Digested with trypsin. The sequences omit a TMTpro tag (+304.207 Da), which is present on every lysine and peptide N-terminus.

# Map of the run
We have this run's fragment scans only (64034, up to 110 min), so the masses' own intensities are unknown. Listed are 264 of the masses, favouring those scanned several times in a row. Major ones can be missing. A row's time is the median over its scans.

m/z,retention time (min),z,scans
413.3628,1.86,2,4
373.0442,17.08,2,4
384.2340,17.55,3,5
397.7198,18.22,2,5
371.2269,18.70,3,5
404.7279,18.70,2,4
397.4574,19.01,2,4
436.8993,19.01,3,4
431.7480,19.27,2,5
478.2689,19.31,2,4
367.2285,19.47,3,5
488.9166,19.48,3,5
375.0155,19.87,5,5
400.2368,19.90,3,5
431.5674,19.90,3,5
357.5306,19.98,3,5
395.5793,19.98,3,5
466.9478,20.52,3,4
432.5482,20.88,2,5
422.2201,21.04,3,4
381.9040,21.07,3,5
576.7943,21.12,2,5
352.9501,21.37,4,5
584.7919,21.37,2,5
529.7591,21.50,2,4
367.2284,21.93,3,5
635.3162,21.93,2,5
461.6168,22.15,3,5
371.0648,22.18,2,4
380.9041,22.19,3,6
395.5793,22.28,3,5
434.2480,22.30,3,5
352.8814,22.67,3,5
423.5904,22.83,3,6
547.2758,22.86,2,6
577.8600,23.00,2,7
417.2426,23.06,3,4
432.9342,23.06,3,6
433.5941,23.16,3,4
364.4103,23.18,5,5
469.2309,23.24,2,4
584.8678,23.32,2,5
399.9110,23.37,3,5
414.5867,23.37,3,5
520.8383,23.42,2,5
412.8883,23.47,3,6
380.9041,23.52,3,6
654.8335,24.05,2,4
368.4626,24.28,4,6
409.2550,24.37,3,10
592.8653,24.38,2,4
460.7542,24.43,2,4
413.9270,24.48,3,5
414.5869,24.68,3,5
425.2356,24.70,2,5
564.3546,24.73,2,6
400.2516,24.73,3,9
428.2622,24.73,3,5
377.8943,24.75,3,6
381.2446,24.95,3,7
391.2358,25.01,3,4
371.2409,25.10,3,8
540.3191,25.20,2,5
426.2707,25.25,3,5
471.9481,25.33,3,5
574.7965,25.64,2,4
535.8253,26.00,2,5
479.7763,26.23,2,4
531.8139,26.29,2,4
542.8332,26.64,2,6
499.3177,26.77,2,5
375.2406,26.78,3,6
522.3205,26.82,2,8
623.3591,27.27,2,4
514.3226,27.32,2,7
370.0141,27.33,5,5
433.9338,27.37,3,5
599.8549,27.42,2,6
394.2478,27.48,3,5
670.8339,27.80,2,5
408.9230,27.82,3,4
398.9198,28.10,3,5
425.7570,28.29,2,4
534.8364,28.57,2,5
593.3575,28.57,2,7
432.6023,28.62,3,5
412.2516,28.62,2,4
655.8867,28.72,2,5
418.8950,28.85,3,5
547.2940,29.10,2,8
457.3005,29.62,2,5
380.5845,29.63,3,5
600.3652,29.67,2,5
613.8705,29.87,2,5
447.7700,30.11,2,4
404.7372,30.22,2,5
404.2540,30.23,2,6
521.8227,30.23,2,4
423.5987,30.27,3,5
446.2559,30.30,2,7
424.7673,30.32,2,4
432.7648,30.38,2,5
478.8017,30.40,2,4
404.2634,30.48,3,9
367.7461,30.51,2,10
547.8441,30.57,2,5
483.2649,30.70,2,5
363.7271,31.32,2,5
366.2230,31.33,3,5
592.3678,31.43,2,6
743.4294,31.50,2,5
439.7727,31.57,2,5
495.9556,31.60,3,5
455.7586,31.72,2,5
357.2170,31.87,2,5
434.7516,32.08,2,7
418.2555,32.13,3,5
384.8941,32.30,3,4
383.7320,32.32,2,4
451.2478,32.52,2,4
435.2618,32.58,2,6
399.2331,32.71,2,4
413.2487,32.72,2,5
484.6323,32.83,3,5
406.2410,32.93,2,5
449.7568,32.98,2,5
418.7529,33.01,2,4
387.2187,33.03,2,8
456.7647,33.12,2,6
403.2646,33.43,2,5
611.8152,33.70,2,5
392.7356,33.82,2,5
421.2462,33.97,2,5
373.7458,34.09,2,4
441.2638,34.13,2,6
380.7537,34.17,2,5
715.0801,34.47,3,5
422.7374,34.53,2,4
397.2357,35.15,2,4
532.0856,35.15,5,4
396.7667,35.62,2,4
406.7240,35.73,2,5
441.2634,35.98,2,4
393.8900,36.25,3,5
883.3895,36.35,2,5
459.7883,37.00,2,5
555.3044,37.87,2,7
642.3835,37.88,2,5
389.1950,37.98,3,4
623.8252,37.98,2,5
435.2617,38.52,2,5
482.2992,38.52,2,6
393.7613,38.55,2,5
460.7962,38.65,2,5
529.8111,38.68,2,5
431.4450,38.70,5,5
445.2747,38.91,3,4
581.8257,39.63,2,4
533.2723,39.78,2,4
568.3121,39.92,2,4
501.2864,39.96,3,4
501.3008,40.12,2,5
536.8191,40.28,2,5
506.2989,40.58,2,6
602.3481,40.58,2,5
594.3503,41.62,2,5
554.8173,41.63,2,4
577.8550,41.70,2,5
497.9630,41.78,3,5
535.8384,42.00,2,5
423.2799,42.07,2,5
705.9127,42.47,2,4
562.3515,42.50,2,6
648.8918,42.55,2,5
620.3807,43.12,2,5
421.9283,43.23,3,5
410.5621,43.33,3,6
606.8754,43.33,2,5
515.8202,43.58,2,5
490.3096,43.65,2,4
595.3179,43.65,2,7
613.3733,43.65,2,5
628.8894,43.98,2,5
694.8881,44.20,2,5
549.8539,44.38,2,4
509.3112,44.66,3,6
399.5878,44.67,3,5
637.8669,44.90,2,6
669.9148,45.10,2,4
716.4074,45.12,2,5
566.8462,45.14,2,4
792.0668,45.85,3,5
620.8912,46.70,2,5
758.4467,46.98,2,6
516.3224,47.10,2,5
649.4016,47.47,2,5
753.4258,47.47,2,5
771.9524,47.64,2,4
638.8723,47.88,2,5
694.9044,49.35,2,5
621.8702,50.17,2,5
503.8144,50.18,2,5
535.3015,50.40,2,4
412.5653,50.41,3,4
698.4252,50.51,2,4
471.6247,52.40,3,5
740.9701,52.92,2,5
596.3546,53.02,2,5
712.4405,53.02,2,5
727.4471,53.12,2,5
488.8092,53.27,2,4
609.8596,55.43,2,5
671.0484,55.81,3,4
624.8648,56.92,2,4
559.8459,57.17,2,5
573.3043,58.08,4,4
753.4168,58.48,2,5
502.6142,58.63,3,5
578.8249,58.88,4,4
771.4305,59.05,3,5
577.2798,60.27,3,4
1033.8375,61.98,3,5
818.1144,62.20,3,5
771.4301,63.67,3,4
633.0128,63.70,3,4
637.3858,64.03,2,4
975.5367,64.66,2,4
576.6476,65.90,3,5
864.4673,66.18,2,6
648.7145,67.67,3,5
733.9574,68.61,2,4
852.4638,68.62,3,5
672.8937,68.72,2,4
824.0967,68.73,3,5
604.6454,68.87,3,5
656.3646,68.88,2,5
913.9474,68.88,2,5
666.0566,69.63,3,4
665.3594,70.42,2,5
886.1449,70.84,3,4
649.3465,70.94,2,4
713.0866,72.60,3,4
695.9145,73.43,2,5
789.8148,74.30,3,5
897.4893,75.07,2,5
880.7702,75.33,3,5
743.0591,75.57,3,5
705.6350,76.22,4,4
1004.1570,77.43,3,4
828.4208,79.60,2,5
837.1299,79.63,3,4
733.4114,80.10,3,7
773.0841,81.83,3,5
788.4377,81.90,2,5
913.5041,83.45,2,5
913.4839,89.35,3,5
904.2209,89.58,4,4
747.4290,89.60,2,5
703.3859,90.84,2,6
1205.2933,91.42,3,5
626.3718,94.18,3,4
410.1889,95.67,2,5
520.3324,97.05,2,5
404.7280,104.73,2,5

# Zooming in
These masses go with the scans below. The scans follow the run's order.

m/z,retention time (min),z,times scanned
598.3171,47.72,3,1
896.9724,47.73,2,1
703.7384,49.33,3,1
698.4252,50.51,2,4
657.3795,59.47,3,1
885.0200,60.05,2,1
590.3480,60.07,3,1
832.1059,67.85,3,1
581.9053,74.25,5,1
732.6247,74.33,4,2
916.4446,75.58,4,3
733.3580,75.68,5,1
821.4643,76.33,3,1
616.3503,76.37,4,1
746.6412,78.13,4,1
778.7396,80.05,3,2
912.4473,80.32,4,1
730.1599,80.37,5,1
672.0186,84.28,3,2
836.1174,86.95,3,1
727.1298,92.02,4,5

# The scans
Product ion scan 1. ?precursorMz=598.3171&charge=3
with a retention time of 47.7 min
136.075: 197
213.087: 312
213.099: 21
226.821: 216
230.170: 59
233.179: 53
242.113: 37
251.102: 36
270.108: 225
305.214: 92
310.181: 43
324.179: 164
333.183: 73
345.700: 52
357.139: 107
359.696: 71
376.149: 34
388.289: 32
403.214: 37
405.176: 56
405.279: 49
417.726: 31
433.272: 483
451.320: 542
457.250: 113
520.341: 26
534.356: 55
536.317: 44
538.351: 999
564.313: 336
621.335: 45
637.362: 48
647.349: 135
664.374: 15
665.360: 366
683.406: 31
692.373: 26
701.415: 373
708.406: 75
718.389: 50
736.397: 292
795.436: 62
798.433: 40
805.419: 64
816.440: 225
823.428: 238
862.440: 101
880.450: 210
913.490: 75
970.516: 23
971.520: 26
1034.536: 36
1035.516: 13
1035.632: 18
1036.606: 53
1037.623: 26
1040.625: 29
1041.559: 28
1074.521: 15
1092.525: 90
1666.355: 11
Peak labels: 451.320 y1, 538.351 y2, 701.415 y3, 816.440 y4, 913.490 y5, 457.250 y5++, 970.516 y6, 433.272 b1, 564.313 b2, 665.360 b3, 736.397 b4, 823.428 b5, 880.450 b6, 1092.525 b8, 520.341 y2-H2O, 683.406 y3-H2O, 798.433 y4-H2O, 647.349 b3-H2O, 718.389 b4-H2O, 805.419 b5-H2O, 862.440 b6-H2O, 1074.521 b8-H2O, 405.279 a1, 536.317 a2, 637.362 a3, 708.406 a4, 795.436 a5, 213.087 int(PD), 242.113 int(SGP), 251.102 int(YS), 270.108 int(GPD), 357.139 int(SGPD), 376.149 int(PDY), 136.075 imm. Y, 305.214 intact tag, 971.520 y6 isotope
Leading candidate: QMTASGPDYSK, 99%

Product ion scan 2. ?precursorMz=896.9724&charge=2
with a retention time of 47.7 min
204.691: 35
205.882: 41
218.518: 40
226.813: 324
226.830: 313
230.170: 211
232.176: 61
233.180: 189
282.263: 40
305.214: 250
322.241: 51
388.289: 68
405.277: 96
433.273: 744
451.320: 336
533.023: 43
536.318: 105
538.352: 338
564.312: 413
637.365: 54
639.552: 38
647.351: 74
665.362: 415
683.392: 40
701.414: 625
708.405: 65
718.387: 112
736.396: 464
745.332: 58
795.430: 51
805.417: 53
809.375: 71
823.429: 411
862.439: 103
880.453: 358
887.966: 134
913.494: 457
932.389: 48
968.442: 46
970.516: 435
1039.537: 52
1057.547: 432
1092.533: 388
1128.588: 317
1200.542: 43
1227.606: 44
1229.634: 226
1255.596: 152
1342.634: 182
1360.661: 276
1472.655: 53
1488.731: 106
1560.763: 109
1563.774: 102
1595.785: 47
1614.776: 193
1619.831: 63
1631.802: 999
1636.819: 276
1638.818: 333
The same neutral mass as scan 1, at another charge and at about the same time. Shared peaks include scan 1's b5, b6, b8, y1, y2, y3, y5 and y6.
Peak labels: 451.320 y1, 538.352 y2, 701.414 y3, 913.494 y5, 970.516 y6, 1057.547 y7, 1128.588 y8, 1229.634 y9, 1360.661 y10, 433.273 b1, 564.312 b2, 665.362 b3, 736.396 b4, 823.429 b5, 880.453 b6, 1092.533 b8, 1255.596 b9, 1342.634 b10, 1039.537 y7-H2O, 647.351 b3-H2O, 718.387 b4-H2O, 805.417 b5-H2O, 862.439 b6-H2O, 405.277 a1, 536.318 a2, 637.365 a3, 708.405 a4, 795.430 a5, 1227.606 a9, 887.966 precursor-H2O++, 305.214 intact tag
Leading candidate: QMTASGPDYSK, 99%

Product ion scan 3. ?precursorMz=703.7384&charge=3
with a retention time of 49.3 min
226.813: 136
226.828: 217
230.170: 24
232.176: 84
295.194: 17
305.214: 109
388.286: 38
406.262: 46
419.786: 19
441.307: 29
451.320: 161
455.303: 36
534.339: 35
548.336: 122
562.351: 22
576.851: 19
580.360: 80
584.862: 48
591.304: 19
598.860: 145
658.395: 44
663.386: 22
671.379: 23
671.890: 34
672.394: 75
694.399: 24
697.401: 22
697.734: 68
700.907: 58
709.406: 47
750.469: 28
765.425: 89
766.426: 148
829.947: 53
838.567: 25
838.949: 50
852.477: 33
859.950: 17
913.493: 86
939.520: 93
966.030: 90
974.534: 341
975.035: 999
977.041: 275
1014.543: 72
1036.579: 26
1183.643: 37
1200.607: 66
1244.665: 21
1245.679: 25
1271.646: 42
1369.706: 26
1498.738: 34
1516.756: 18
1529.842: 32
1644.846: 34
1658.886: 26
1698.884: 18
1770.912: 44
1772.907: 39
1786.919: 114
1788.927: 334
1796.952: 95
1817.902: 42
Peak labels: 451.320 y1, 580.360 y2, 709.406 y3, 766.426 y4, 913.493 y5, 1014.543 y6, 1200.607 y8, 1271.646 y9, 852.477 y10++, 406.262 b1, 838.567 b2, 419.786 b2++, 455.303 b3++, 548.336 b5++, 598.860 b6++, 672.394 b7++, 700.907 b8++, 1529.842 b9, 765.425 b9++, 1658.886 b10, 829.947 b10++, 562.351 y2-H2O, 663.386 b7-H2O++, 697.734 precursor-H2O+++, 305.214 intact tag
Leading candidate: TKAGETFGEEK, 99%

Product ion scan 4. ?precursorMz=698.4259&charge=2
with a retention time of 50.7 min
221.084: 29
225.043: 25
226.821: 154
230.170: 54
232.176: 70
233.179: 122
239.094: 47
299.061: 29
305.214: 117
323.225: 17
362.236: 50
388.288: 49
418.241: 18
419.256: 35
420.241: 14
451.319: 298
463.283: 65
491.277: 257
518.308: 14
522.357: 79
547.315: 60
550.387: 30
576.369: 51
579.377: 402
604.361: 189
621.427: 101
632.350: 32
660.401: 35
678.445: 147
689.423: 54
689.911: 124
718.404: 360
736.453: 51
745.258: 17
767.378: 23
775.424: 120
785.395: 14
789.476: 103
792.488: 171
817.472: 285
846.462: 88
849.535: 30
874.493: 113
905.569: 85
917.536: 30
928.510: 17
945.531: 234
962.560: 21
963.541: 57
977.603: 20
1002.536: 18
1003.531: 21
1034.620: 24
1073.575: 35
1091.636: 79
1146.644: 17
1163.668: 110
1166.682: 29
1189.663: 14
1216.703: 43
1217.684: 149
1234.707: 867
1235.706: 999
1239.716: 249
Peak labels: 451.319 y1, 522.357 y2, 579.377 y3, 678.445 y4, 792.488 y5, 905.569 y6, 1034.620 y7, 362.236 b1, 491.277 b2, 604.361 b3, 718.404 b4, 817.472 b5, 874.493 b6, 945.531 b7, 928.510 b7-NH3, 463.283 a2, 576.369 a3, 789.476 a5, 917.536 a7, 689.423 precursor-H2O++, 689.911 precursor-NH3++, 305.214 intact tag
Leading candidate: GEINVGAK, 99%

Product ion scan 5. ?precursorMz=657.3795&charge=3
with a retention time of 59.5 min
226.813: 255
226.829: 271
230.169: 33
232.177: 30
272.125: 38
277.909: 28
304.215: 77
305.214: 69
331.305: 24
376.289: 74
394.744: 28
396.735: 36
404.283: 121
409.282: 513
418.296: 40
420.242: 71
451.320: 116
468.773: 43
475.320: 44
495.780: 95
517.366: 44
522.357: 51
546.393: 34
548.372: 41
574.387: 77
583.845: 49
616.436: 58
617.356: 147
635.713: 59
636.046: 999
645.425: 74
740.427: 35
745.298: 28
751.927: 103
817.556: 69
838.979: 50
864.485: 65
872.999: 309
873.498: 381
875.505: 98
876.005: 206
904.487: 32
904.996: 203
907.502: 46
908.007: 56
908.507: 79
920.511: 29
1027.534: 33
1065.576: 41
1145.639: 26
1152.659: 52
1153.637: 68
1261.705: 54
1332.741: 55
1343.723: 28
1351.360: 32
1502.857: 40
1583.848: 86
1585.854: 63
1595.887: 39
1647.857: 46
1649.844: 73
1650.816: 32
Peak labels: 304.215 y2++, 468.773 y5++, 1065.576 y6, 404.283 b1, 475.320 b2, 574.387 b3, 645.425 b4, 1261.705 y8-CH4SO, 1332.741 y9-CH4SO, 1502.857 y11-CH4SO, 376.289 a1, 546.393 a3, 636.046 precursor-CH4SO+++, 305.214 intact tag
Leading candidate: VAVAM[Oxidation]IEEAEKR, 90%

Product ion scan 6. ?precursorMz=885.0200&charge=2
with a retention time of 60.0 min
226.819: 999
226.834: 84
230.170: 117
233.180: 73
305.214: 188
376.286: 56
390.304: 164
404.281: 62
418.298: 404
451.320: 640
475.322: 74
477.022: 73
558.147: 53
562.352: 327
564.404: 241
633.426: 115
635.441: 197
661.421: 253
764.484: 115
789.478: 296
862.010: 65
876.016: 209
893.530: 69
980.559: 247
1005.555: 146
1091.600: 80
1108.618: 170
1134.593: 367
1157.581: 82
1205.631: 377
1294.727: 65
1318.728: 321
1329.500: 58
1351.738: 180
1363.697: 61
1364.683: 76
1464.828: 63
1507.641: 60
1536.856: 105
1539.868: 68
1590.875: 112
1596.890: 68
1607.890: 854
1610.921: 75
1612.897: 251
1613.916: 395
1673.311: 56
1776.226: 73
Peak labels: 451.320 y1, 564.404 y2, 635.441 y3, 764.484 y4, 893.530 y5, 980.559 y6, 1108.618 y7, 1294.727 y9, 1351.738 y10, 418.298 b1, 475.322 b2, 562.352 b3, 661.421 b4, 789.478 b5, 1005.555 b7, 1134.593 b8, 1205.631 b9, 1318.728 b10, 1091.600 y7-NH3, 390.304 a1, 633.426 a4, 876.016 precursor-H2O++, 305.214 intact tag
Leading candidate: LGSVQSEEAIK, 99%

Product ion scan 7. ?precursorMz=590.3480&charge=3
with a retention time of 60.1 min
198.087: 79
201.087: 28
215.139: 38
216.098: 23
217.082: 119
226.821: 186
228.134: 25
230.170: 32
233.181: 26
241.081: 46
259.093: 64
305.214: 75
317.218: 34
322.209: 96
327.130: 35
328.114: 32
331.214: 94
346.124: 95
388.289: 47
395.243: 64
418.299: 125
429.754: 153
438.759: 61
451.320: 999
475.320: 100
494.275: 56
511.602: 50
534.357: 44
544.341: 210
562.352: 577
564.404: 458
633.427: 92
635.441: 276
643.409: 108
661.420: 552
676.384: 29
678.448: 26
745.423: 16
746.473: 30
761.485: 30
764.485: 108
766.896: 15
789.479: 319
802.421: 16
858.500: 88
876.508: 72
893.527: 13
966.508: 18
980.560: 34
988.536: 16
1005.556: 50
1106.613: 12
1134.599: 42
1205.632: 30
Same neutral mass as scan 6, at another charge and at about the same time. The peaks in common include scan 6's b8, b9, y1, y2, y3, y4, y5 and y6.
Peak labels: 451.320 y1, 564.404 y2, 635.441 y3, 764.485 y4, 893.527 y5, 980.560 y6, 418.299 b1, 475.320 b2, 562.352 b3, 661.420 b4, 789.479 b5, 876.508 b6, 1005.556 b7, 1134.599 b8, 1205.632 b9, 746.473 y4-H2O, 544.341 b3-H2O, 643.409 b4-H2O, 858.500 b6-H2O, 988.536 b7-NH3, 534.357 a3, 633.427 a4, 761.485 a5, 198.087 int(QS-H2O), 201.087 int(EA), 216.098 int(QS), 217.082 int(SE), 228.134 int(VQ), 241.081 int(EE-H2O), 259.093 int(EE), 328.114 int(SEE-H2O), 346.124 int(SEE), 305.214 intact tag
Leading candidate: LGSVQSEEAIK, 99%

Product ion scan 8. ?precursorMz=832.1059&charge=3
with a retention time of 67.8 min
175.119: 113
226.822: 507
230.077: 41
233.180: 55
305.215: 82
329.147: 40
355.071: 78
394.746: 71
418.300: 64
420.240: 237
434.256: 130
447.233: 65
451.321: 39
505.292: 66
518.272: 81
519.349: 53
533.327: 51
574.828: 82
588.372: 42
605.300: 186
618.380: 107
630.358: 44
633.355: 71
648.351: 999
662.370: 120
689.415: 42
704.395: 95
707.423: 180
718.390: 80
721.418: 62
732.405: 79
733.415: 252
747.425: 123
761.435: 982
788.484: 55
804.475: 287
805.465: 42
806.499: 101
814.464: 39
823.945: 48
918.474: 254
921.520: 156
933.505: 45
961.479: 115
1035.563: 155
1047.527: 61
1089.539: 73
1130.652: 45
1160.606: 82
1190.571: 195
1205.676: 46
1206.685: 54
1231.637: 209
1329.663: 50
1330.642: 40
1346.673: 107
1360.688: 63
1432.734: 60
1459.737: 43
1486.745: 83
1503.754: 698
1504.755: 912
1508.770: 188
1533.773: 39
Peak labels: 175.119 y1, 447.233 y4, 518.272 y5, 605.300 y6, 718.390 y7, 961.479 y9, 1089.539 y10, 1190.571 y11, 1346.673 y13, 1459.737 y14, 418.300 b1, 519.349 b2, 707.423 b4, 806.499 b5, 921.520 b6, 1035.563 b7, 1205.676 b9, 1329.663 y13-NH3, 588.372 b3-H2O, 689.415 b4-H2O, 788.484 b5-H2O, 1130.652 b8-H2O, 329.147 int(VDN), 305.215 intact tag, 1206.685 b9 isotope
Leading candidate: LTSTVDNLGVTQENLSAANSR, 99%
Probable co-eluting peptide: EALEWGTTGAGLR/2 at m/z 832.95, with 505.292 b2, 618.380 b3, 732.405 y8, 747.425 b4, 933.505 b5, 1047.527 y10, 1160.606 y11

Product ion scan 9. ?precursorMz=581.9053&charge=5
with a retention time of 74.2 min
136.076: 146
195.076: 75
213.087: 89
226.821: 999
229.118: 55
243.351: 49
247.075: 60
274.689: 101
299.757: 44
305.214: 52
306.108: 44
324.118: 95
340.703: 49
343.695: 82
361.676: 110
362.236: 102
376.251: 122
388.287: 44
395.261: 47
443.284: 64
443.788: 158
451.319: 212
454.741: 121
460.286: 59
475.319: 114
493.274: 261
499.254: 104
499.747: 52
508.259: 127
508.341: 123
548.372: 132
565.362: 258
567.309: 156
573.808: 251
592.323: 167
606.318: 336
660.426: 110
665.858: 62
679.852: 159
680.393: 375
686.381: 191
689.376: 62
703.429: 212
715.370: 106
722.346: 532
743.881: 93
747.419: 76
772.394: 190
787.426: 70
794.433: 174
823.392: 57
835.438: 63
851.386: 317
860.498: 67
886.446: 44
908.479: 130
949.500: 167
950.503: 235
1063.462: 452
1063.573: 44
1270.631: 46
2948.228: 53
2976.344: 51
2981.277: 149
Peak labels: 460.286 y4, 686.381 y6, 343.695 y6++, 787.426 y7, 772.394 b4, 508.259 b7++, 606.318 b9++, 679.852 b10++, 715.370 b11++, 743.881 b12++, 886.446 b15++, 499.254 b7-H2O++, 499.747 b7-NH3++, 136.076 imm. Y, 305.214 intact tag
Leading candidate: NHDTGVSPVFAGGVEYAITPEIATR, 90%

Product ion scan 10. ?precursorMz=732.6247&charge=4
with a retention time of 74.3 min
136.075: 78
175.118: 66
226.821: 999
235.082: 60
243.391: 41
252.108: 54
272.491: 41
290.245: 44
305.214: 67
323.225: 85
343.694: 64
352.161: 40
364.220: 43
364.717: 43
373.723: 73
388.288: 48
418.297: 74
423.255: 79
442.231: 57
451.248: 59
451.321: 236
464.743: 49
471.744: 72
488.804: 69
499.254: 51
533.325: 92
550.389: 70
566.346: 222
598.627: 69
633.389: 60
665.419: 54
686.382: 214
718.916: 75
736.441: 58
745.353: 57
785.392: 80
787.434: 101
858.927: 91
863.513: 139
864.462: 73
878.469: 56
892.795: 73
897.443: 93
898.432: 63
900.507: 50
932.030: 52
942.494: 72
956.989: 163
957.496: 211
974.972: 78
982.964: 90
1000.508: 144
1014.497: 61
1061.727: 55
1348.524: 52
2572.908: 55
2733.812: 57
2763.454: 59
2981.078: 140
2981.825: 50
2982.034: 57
Peak labels: 175.118 y1, 686.382 y6, 343.694 y6++, 787.434 y7, 900.507 y8, 785.392 y15++, 858.927 y16++, 956.989 y18++, 1000.508 y19++, 464.743 b6++, 897.443 b15++, 1014.497 b17++, 499.254 b7-H2O++, 136.075 imm. Y, 305.214 intact tag, 957.496 y18++ isotope
Leading candidate: NHDTGVSPVFAGGVEYAITPEIATR plus a sodium ion in place of a proton (+21.982 Da), site not determined, 40%; anything else, 60%

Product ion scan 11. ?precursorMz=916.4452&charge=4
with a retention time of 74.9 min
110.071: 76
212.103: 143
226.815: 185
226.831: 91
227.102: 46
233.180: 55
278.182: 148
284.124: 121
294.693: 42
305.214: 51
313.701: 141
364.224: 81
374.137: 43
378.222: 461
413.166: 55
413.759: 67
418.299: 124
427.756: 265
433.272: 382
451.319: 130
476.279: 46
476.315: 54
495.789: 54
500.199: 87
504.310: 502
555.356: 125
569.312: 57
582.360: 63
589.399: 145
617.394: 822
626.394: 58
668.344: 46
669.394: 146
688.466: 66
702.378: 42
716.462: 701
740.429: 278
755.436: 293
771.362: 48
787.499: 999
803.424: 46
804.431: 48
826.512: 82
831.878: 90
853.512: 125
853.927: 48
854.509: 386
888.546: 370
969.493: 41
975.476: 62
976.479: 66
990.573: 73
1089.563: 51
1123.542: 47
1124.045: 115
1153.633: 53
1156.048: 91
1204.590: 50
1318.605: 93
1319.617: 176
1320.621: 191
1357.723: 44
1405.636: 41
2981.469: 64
Peak labels: 451.319 y1, 582.360 y2, 669.394 y3, 740.429 y4, 853.512 y5, 990.573 y6, 495.789 y6++, 1153.633 y7, 1357.723 y9, 853.927 y12++, 418.299 b1, 555.356 b2, 278.182 b2++, 626.394 b3, 313.701 b3++, 755.436 b4, 378.222 b4++, 854.509 b5, 427.756 b5++, 476.279 b6++, 569.312 b8++, 1405.636 b22++, 668.344 b10-H2O++, 826.512 a5, 284.124 int(PAD), 374.137 int(PEM[Oxidation]), 413.166 int(PADE), 500.199 int(PADES), 110.071 imm. H, 305.214 intact tag
Leading candidate: IHAEVPADESPEM[Oxidation]TEGYEGFYHLASMK, 99%

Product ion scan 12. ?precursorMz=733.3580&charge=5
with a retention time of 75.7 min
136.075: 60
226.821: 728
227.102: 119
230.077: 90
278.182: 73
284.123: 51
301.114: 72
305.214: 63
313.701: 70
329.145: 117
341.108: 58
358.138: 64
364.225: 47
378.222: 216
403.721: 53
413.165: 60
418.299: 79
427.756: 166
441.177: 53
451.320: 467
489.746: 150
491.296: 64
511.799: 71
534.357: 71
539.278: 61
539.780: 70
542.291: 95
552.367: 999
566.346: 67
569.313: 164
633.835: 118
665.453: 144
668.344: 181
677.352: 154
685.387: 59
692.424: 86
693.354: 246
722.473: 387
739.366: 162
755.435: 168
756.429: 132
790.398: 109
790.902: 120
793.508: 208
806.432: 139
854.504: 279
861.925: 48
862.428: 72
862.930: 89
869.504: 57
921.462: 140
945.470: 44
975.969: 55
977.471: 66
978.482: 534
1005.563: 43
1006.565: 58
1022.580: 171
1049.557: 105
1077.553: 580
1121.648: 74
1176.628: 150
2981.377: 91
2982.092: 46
The same neutral mass as scan 11, in a different charge state. A modification may sit on another residue here, which would move the fragments between the two sites. The peaks in common include that scan's b2++, b3++, b4, b4++, b5, b5++, b8++ and y1.
Peak labels: 451.320 y1, 685.387 y3, 756.429 y4, 869.504 y5, 1006.565 y6, 861.925 y12++, 418.299 b1, 278.182 b2++, 313.701 b3++, 755.435 b4, 378.222 b4++, 854.504 b5, 427.756 b5++, 511.799 b7++, 569.313 b8++, 633.835 b9++, 677.352 b10++, 790.398 b12++, 534.357 y2-CH4SO, 692.424 y4-CH4SO, 668.344 b10-H2O++, 284.123 int(PAD), 413.165 int(PADE), 136.075 imm. Y, 305.214 intact tag, 790.902 b12++ isotope, 862.428 y12++ isotope, 862.930 y12++ 2nd isotope
Leading candidate: IHAEVPADESPEMTEGYEGFYHLASM[Oxidation]K, 99%

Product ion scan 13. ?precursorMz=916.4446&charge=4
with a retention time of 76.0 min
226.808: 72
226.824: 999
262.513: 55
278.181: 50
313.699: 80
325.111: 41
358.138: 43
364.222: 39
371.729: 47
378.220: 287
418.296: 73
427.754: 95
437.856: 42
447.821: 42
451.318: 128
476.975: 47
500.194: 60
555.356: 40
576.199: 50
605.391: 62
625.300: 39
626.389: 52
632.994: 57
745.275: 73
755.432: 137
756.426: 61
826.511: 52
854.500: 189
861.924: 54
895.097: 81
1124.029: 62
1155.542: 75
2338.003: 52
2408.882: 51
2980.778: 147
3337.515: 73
Same precursor as scan 11. A modification may sit on another residue here, which would move the fragments between the two sites. Shared peaks include scan 11's b2++, b3, b3++, b4, b4++, b5, b5++ and y1.
Peak labels: 451.318 y1, 756.426 y4, 861.924 y12++, 1155.542 y17++, 418.296 b1, 555.356 b2, 278.181 b2++, 626.389 b3, 313.699 b3++, 755.432 b4, 378.220 b4++, 854.500 b5, 427.754 b5++, 826.511 a5, 500.194 int(PADES)
Leading candidate: IHAEVPADESPEMTEGYEGFYHLASM[Oxidation]K, 90%

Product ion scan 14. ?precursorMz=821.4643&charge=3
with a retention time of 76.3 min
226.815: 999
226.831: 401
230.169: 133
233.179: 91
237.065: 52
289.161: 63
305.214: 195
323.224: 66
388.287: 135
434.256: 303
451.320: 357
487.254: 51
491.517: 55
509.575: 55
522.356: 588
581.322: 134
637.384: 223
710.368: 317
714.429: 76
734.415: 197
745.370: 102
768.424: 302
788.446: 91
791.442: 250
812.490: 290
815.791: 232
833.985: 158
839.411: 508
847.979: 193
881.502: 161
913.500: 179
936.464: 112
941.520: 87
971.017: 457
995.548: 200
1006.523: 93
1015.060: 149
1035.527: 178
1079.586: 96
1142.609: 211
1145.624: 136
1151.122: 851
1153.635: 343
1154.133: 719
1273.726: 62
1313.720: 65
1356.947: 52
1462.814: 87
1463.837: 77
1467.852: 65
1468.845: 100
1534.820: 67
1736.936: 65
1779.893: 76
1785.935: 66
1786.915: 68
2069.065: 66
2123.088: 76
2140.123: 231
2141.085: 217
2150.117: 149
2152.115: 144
Peak labels: 451.320 y1, 522.356 y2, 637.384 y3, 768.424 y4, 881.502 y5, 995.548 y6, 714.429 y7++, 812.490 y9++, 941.520 y11++, 1015.060 y12++, 434.256 b1, 581.322 b2, 710.368 b3, 839.411 b4, 936.464 b5, 1035.527 b6, 1467.852 b7, 734.415 b7++, 791.442 b8++, 847.979 b9++, 913.500 b10++, 971.017 b11++, 1006.523 b12++, 815.791 precursor-NH3+++, 305.214 intact tag, 1468.845 b7 isotope
Leading candidate: EFEEPVKNLMDAK, 99%

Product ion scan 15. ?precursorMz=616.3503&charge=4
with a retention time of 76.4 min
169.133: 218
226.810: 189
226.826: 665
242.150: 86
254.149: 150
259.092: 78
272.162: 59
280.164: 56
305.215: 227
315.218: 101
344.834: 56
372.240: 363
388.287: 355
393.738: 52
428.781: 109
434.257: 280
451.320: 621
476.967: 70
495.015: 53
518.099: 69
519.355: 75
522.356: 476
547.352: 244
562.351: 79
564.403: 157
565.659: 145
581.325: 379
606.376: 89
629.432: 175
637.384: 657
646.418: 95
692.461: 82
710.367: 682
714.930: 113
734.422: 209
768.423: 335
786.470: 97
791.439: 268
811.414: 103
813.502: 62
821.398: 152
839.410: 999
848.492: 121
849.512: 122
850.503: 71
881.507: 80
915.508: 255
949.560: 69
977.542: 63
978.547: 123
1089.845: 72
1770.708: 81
The same neutral mass as scan 14, in a different charge state and at about the same time. Shared peaks include that scan's b4, b7++, b8++, y1, y2, y3, y4 and y5.
Peak labels: 451.320 y1, 522.356 y2, 637.384 y3, 768.423 y4, 881.507 y5, 434.257 b1, 581.325 b2, 710.367 b3, 839.410 b4, 734.422 b7++, 791.439 b8++, 977.542 y6-H2O, 821.398 b4-H2O, 811.414 a4, 259.092 int(EE), 519.355 int(KN-CO), 547.352 int(KN), 629.432 int(PVK), 646.418 int(VKN), 305.215 intact tag
Leading candidate: EFEEPVKNLMDAK, 99%

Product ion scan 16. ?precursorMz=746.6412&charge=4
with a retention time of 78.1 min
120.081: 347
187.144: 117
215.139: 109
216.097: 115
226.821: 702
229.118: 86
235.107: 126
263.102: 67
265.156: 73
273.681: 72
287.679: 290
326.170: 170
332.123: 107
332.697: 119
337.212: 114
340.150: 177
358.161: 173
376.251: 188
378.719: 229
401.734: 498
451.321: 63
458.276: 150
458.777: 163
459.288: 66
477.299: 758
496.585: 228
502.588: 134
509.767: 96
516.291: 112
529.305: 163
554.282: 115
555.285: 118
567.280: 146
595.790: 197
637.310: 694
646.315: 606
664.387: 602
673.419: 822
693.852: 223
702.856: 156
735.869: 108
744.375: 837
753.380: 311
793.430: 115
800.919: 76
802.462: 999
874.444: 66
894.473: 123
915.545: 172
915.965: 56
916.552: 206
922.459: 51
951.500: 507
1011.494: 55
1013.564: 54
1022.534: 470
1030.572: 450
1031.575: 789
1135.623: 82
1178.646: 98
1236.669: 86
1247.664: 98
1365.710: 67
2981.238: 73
Peak labels: 664.387 y6, 332.697 y6++, 793.430 y7, 894.473 y8, 951.500 y9, 1022.534 y10, 1135.623 y11, 1236.669 y12, 1365.710 y13, 529.305 b2, 265.156 b2++, 378.719 b4++, 509.767 b6++, 567.280 b7++, 595.790 b8++, 646.315 b9++, 702.856 b10++, 753.380 b11++, 874.444 b13++, 637.310 b9-H2O++, 693.852 b10-H2O++, 744.375 b11-H2O++, 800.919 b12-H2O++, 915.965 b14-H2O++, 187.144 int(TI-CO), 215.139 int(TI), 235.107 int(FD-CO), 263.102 int(FD), 120.081 imm. F
Leading candidate: SHINFDDGTITIETIAGTEPAAHLR, 99%

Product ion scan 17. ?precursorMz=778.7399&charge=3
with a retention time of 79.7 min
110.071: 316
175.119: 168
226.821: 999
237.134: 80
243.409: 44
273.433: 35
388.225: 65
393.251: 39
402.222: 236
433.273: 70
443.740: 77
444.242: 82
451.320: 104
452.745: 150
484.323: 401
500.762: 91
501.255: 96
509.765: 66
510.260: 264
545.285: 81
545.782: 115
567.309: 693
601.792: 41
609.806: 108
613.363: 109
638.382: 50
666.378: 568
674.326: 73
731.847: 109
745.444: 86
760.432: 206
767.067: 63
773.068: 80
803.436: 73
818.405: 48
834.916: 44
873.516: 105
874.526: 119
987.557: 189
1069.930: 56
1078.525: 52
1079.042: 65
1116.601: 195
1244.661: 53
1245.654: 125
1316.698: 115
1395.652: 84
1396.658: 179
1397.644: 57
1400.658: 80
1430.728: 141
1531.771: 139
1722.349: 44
Peak labels: 175.119 y1, 484.323 y4, 613.363 y5, 760.432 y6, 873.516 y7, 987.557 y8, 1116.601 y9, 1245.654 y10, 1430.728 y12, 1531.771 y13, 834.916 y14++, 567.309 b2, 666.378 b3, 803.436 b4, 402.222 b4++, 452.745 b5++, 509.765 b6++, 545.285 b7++, 609.806 b8++, 674.326 b9++, 443.740 b5-H2O++, 500.762 b6-H2O++, 501.255 b6-NH3++, 638.382 a3, 773.068 precursor-NH3+++, 237.134 int(VH), 110.071 imm. H, 444.242 b5-H2O++ isotope
Leading candidate: FDVHTNAEQ[Deamidated]NLFEPIVR, 99%

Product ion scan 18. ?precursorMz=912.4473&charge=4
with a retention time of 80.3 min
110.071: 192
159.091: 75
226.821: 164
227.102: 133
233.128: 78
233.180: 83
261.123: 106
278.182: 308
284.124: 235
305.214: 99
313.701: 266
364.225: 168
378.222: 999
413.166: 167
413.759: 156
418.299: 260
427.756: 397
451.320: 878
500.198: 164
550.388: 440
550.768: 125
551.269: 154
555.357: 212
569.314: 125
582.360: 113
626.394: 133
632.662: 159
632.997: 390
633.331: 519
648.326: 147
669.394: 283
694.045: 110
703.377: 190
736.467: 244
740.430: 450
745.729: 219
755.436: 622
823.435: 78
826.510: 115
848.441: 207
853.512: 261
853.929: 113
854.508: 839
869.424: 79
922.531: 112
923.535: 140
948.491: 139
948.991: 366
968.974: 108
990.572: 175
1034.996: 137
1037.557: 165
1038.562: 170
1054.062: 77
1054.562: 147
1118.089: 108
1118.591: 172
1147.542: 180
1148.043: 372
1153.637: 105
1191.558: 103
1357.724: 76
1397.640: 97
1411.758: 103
Compared with scan 13, this peptide measures about 15.99 Da lighter. Shared peaks include scan 13's b2++, b3, b3++, b4, b4++, b5, b5++ and y1. Moved by the same mass, divided by the ion's charge: that scan's y4 to 740.430, y12++ to 853.929, y17++ to 1147.542.
Peak labels: 451.320 y1, 582.360 y2, 669.394 y3, 740.430 y4, 853.512 y5, 990.572 y6, 1153.637 y7, 1357.724 y9, 853.929 y12++, 968.974 y14++, 1147.542 y17++, 418.299 b1, 555.357 b2, 278.182 b2++, 626.394 b3, 313.701 b3++, 755.436 b4, 378.222 b4++, 854.508 b5, 427.756 b5++, 569.314 b8++, 1397.640 b22++, 826.510 a5, 227.102 int(PE), 284.124 int(PAD), 413.166 int(PADE), 500.198 int(PADES), 110.071 imm. H, 305.214 intact tag, 1148.043 y17++ isotope
Leading candidate: IHAEVPADESPEMTEGYEGFYHLASMK, 99%
Probable co-eluting peptide: NNDTVHDFTKDPIQPYIDGEWVK/4 at m/z 911.73, with 550.388 y2, 648.326 b3, 736.467 y3, 848.441 b5, 922.531 y5, 1037.557 y6

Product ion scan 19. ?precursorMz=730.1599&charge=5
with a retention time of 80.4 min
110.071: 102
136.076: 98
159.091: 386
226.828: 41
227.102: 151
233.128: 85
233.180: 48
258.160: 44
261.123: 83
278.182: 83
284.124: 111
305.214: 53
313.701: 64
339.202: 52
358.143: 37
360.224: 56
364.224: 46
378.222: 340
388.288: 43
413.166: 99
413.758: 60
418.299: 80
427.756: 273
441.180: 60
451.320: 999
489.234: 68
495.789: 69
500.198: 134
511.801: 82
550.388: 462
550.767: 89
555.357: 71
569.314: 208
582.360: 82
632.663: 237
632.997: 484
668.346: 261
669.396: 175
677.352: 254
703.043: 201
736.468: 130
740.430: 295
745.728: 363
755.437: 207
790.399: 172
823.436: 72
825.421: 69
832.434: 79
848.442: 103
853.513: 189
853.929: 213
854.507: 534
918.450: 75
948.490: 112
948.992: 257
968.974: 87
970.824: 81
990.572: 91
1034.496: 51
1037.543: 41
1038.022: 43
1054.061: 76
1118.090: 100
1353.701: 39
Same neutral mass as scan 18, in a different charge state and at about the same time. Shared peaks include scan 18's y1, y2, y3, y4, y5, y6, y12++ and y14++.
Peak labels: 451.320 y1, 582.360 y2, 669.396 y3, 740.430 y4, 853.513 y5, 990.572 y6, 495.789 y6++, 825.421 y11++, 853.929 y12++, 918.450 y13++, 968.974 y14++, 1034.496 y15++, 418.299 b1, 555.357 b2, 278.182 b2++, 313.701 b3++, 755.437 b4, 378.222 b4++, 854.507 b5, 427.756 b5++, 511.801 b7++, 569.314 b8++, 1353.701 b10, 677.352 b10++, 790.399 b12++, 668.346 b10-H2O++, 227.102 int(PE), 284.124 int(PAD), 358.143 int(PEM), 413.166 int(PADE), 500.198 int(PADES), 110.071 imm. H, 136.076 imm. Y, 305.214 intact tag
Leading candidate: IHAEVPADESPEMTEGYEGFYHLASMK, 99%

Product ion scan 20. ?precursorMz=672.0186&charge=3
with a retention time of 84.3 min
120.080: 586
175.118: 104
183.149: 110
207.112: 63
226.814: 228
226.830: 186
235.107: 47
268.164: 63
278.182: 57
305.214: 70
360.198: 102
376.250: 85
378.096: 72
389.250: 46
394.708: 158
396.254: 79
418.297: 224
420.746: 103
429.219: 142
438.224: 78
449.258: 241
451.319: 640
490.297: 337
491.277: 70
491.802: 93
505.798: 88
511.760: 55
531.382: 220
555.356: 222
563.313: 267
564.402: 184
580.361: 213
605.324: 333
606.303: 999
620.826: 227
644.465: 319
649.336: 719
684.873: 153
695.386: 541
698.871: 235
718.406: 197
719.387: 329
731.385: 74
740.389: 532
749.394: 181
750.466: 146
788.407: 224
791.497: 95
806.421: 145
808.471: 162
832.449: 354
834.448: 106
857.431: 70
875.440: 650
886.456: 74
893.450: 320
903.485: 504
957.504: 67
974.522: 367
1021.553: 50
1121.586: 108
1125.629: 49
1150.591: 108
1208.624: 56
Peak labels: 175.118 y1, 389.250 y3, 490.297 y4, 605.324 y5, 718.406 y6, 832.449 y7, 903.485 y8, 974.522 y9, 1121.586 y10, 1208.624 y11, 376.250 b1, 491.277 b2, 606.303 b3, 719.387 b4, 806.421 b5, 893.450 b6, 886.456 y8-NH3, 957.504 y9-NH3, 788.407 b5-H2O, 875.440 b6-H2O, 207.112 int(SF-CO), 235.107 int(SF), 120.080 imm. F, 305.214 intact tag
Leading candidate: ADDLSSFAANLDTTLR, 99%

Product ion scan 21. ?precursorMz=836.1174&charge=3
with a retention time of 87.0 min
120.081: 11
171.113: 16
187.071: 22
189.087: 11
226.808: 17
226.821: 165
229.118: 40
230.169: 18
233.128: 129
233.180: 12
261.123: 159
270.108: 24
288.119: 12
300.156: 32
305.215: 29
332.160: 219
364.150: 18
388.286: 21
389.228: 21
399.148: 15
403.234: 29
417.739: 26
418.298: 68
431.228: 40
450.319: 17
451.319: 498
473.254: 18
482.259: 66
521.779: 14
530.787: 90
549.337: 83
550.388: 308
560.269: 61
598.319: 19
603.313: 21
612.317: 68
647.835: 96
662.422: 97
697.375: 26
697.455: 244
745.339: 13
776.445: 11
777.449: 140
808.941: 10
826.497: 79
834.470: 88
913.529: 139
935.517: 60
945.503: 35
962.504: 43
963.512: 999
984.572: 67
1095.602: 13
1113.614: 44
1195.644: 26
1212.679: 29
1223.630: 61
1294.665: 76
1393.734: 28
Peak labels: 451.319 y1, 550.388 y2, 697.455 y3, 826.497 y4, 913.529 y5, 984.572 y6, 1113.614 y7, 1212.679 y8, 418.298 b1, 549.337 b2, 662.422 b3, 777.449 b4, 834.470 b5, 963.512 b6, 1223.630 b8, 1294.665 b9, 1393.734 b10, 1095.602 y7-H2O, 1195.644 y8-NH3, 945.503 b6-H2O, 935.517 a6, 171.113 int(AV), 187.071 int(GE), 229.118 int(LD), 233.128 int(PY-CO), 261.123 int(PY), 270.108 int(EAS-H2O), 288.119 int(EAS), 300.156 int(AVE), 332.160 int(PYA), 364.150 int(SEF), 399.148 int(DGEP), 431.228 int(PYAV), 560.269 int(PYAVE), 120.081 imm. F, 305.215 intact tag
Leading candidate: IMLDGEPYAVEASEFVK, 99%

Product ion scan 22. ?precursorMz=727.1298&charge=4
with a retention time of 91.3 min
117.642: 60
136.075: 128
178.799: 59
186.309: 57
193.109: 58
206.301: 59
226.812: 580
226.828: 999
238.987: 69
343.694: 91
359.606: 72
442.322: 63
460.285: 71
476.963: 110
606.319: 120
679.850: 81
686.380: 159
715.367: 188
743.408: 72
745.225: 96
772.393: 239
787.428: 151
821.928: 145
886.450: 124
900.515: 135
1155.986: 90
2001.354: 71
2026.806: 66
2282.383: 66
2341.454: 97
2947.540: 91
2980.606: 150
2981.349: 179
Same neutral mass as scan 9, at another charge, but 17 min later. The peaks in common include scan 9's b9++, b10++, b11++, b15++, y4, y6, y6++ and y7.
Peak labels: 460.285 y4, 686.380 y6, 343.694 y6++, 787.428 y7, 900.515 y8, 772.393 b4, 606.319 b9++, 679.850 b10++, 715.367 b11++, 821.928 b14++, 886.450 b15++, 136.075 imm. Y
Leading candidate: NHDTGVSPVFAGGVEYAITPEIATR, 90%

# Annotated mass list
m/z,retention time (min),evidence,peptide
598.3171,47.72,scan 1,QMTASGPDYSK
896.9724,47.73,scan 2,QMTASGPDYSK
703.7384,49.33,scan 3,TKAGETFGEEK
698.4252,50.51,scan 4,GEINVGAK
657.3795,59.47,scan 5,VAVAM[Oxidation]IEEAEKR
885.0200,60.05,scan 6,LGSVQSEEAIK
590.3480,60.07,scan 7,LGSVQSEEAIK
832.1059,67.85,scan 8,LTSTVDNLGVTQENLSAANSR
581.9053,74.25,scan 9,NHDTGVSPVFAGGVEYAITPEIATR
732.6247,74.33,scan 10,NHDTGVSPVFAGGVEYAITPEIATR with a sodium ion in place of a proton (+21.982 Da) (unlocalised) (only a guess)
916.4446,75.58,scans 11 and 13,IHAEVPADESPEM[Oxidation]TEGYEGFYHLASMK
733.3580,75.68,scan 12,IHAEVPADESPEMTEGYEGFYHLASM[Oxidation]K
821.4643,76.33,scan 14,EFEEPVKNLMDAK
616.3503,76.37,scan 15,EFEEPVKNLMDAK
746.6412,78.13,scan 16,SHINFDDGTITIETIAGTEPAAHLR
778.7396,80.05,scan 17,FDVHTNAEQ[Deamidated]NLFEPIVR
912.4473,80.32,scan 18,IHAEVPADESPEMTEGYEGFYHLASMK
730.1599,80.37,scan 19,IHAEVPADESPEMTEGYEGFYHLASMK
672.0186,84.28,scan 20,ADDLSSFAANLDTTLR
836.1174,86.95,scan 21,IMLDGEPYAVEASEFVK
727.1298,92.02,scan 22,NHDTGVSPVFAGGVEYAITPEIATR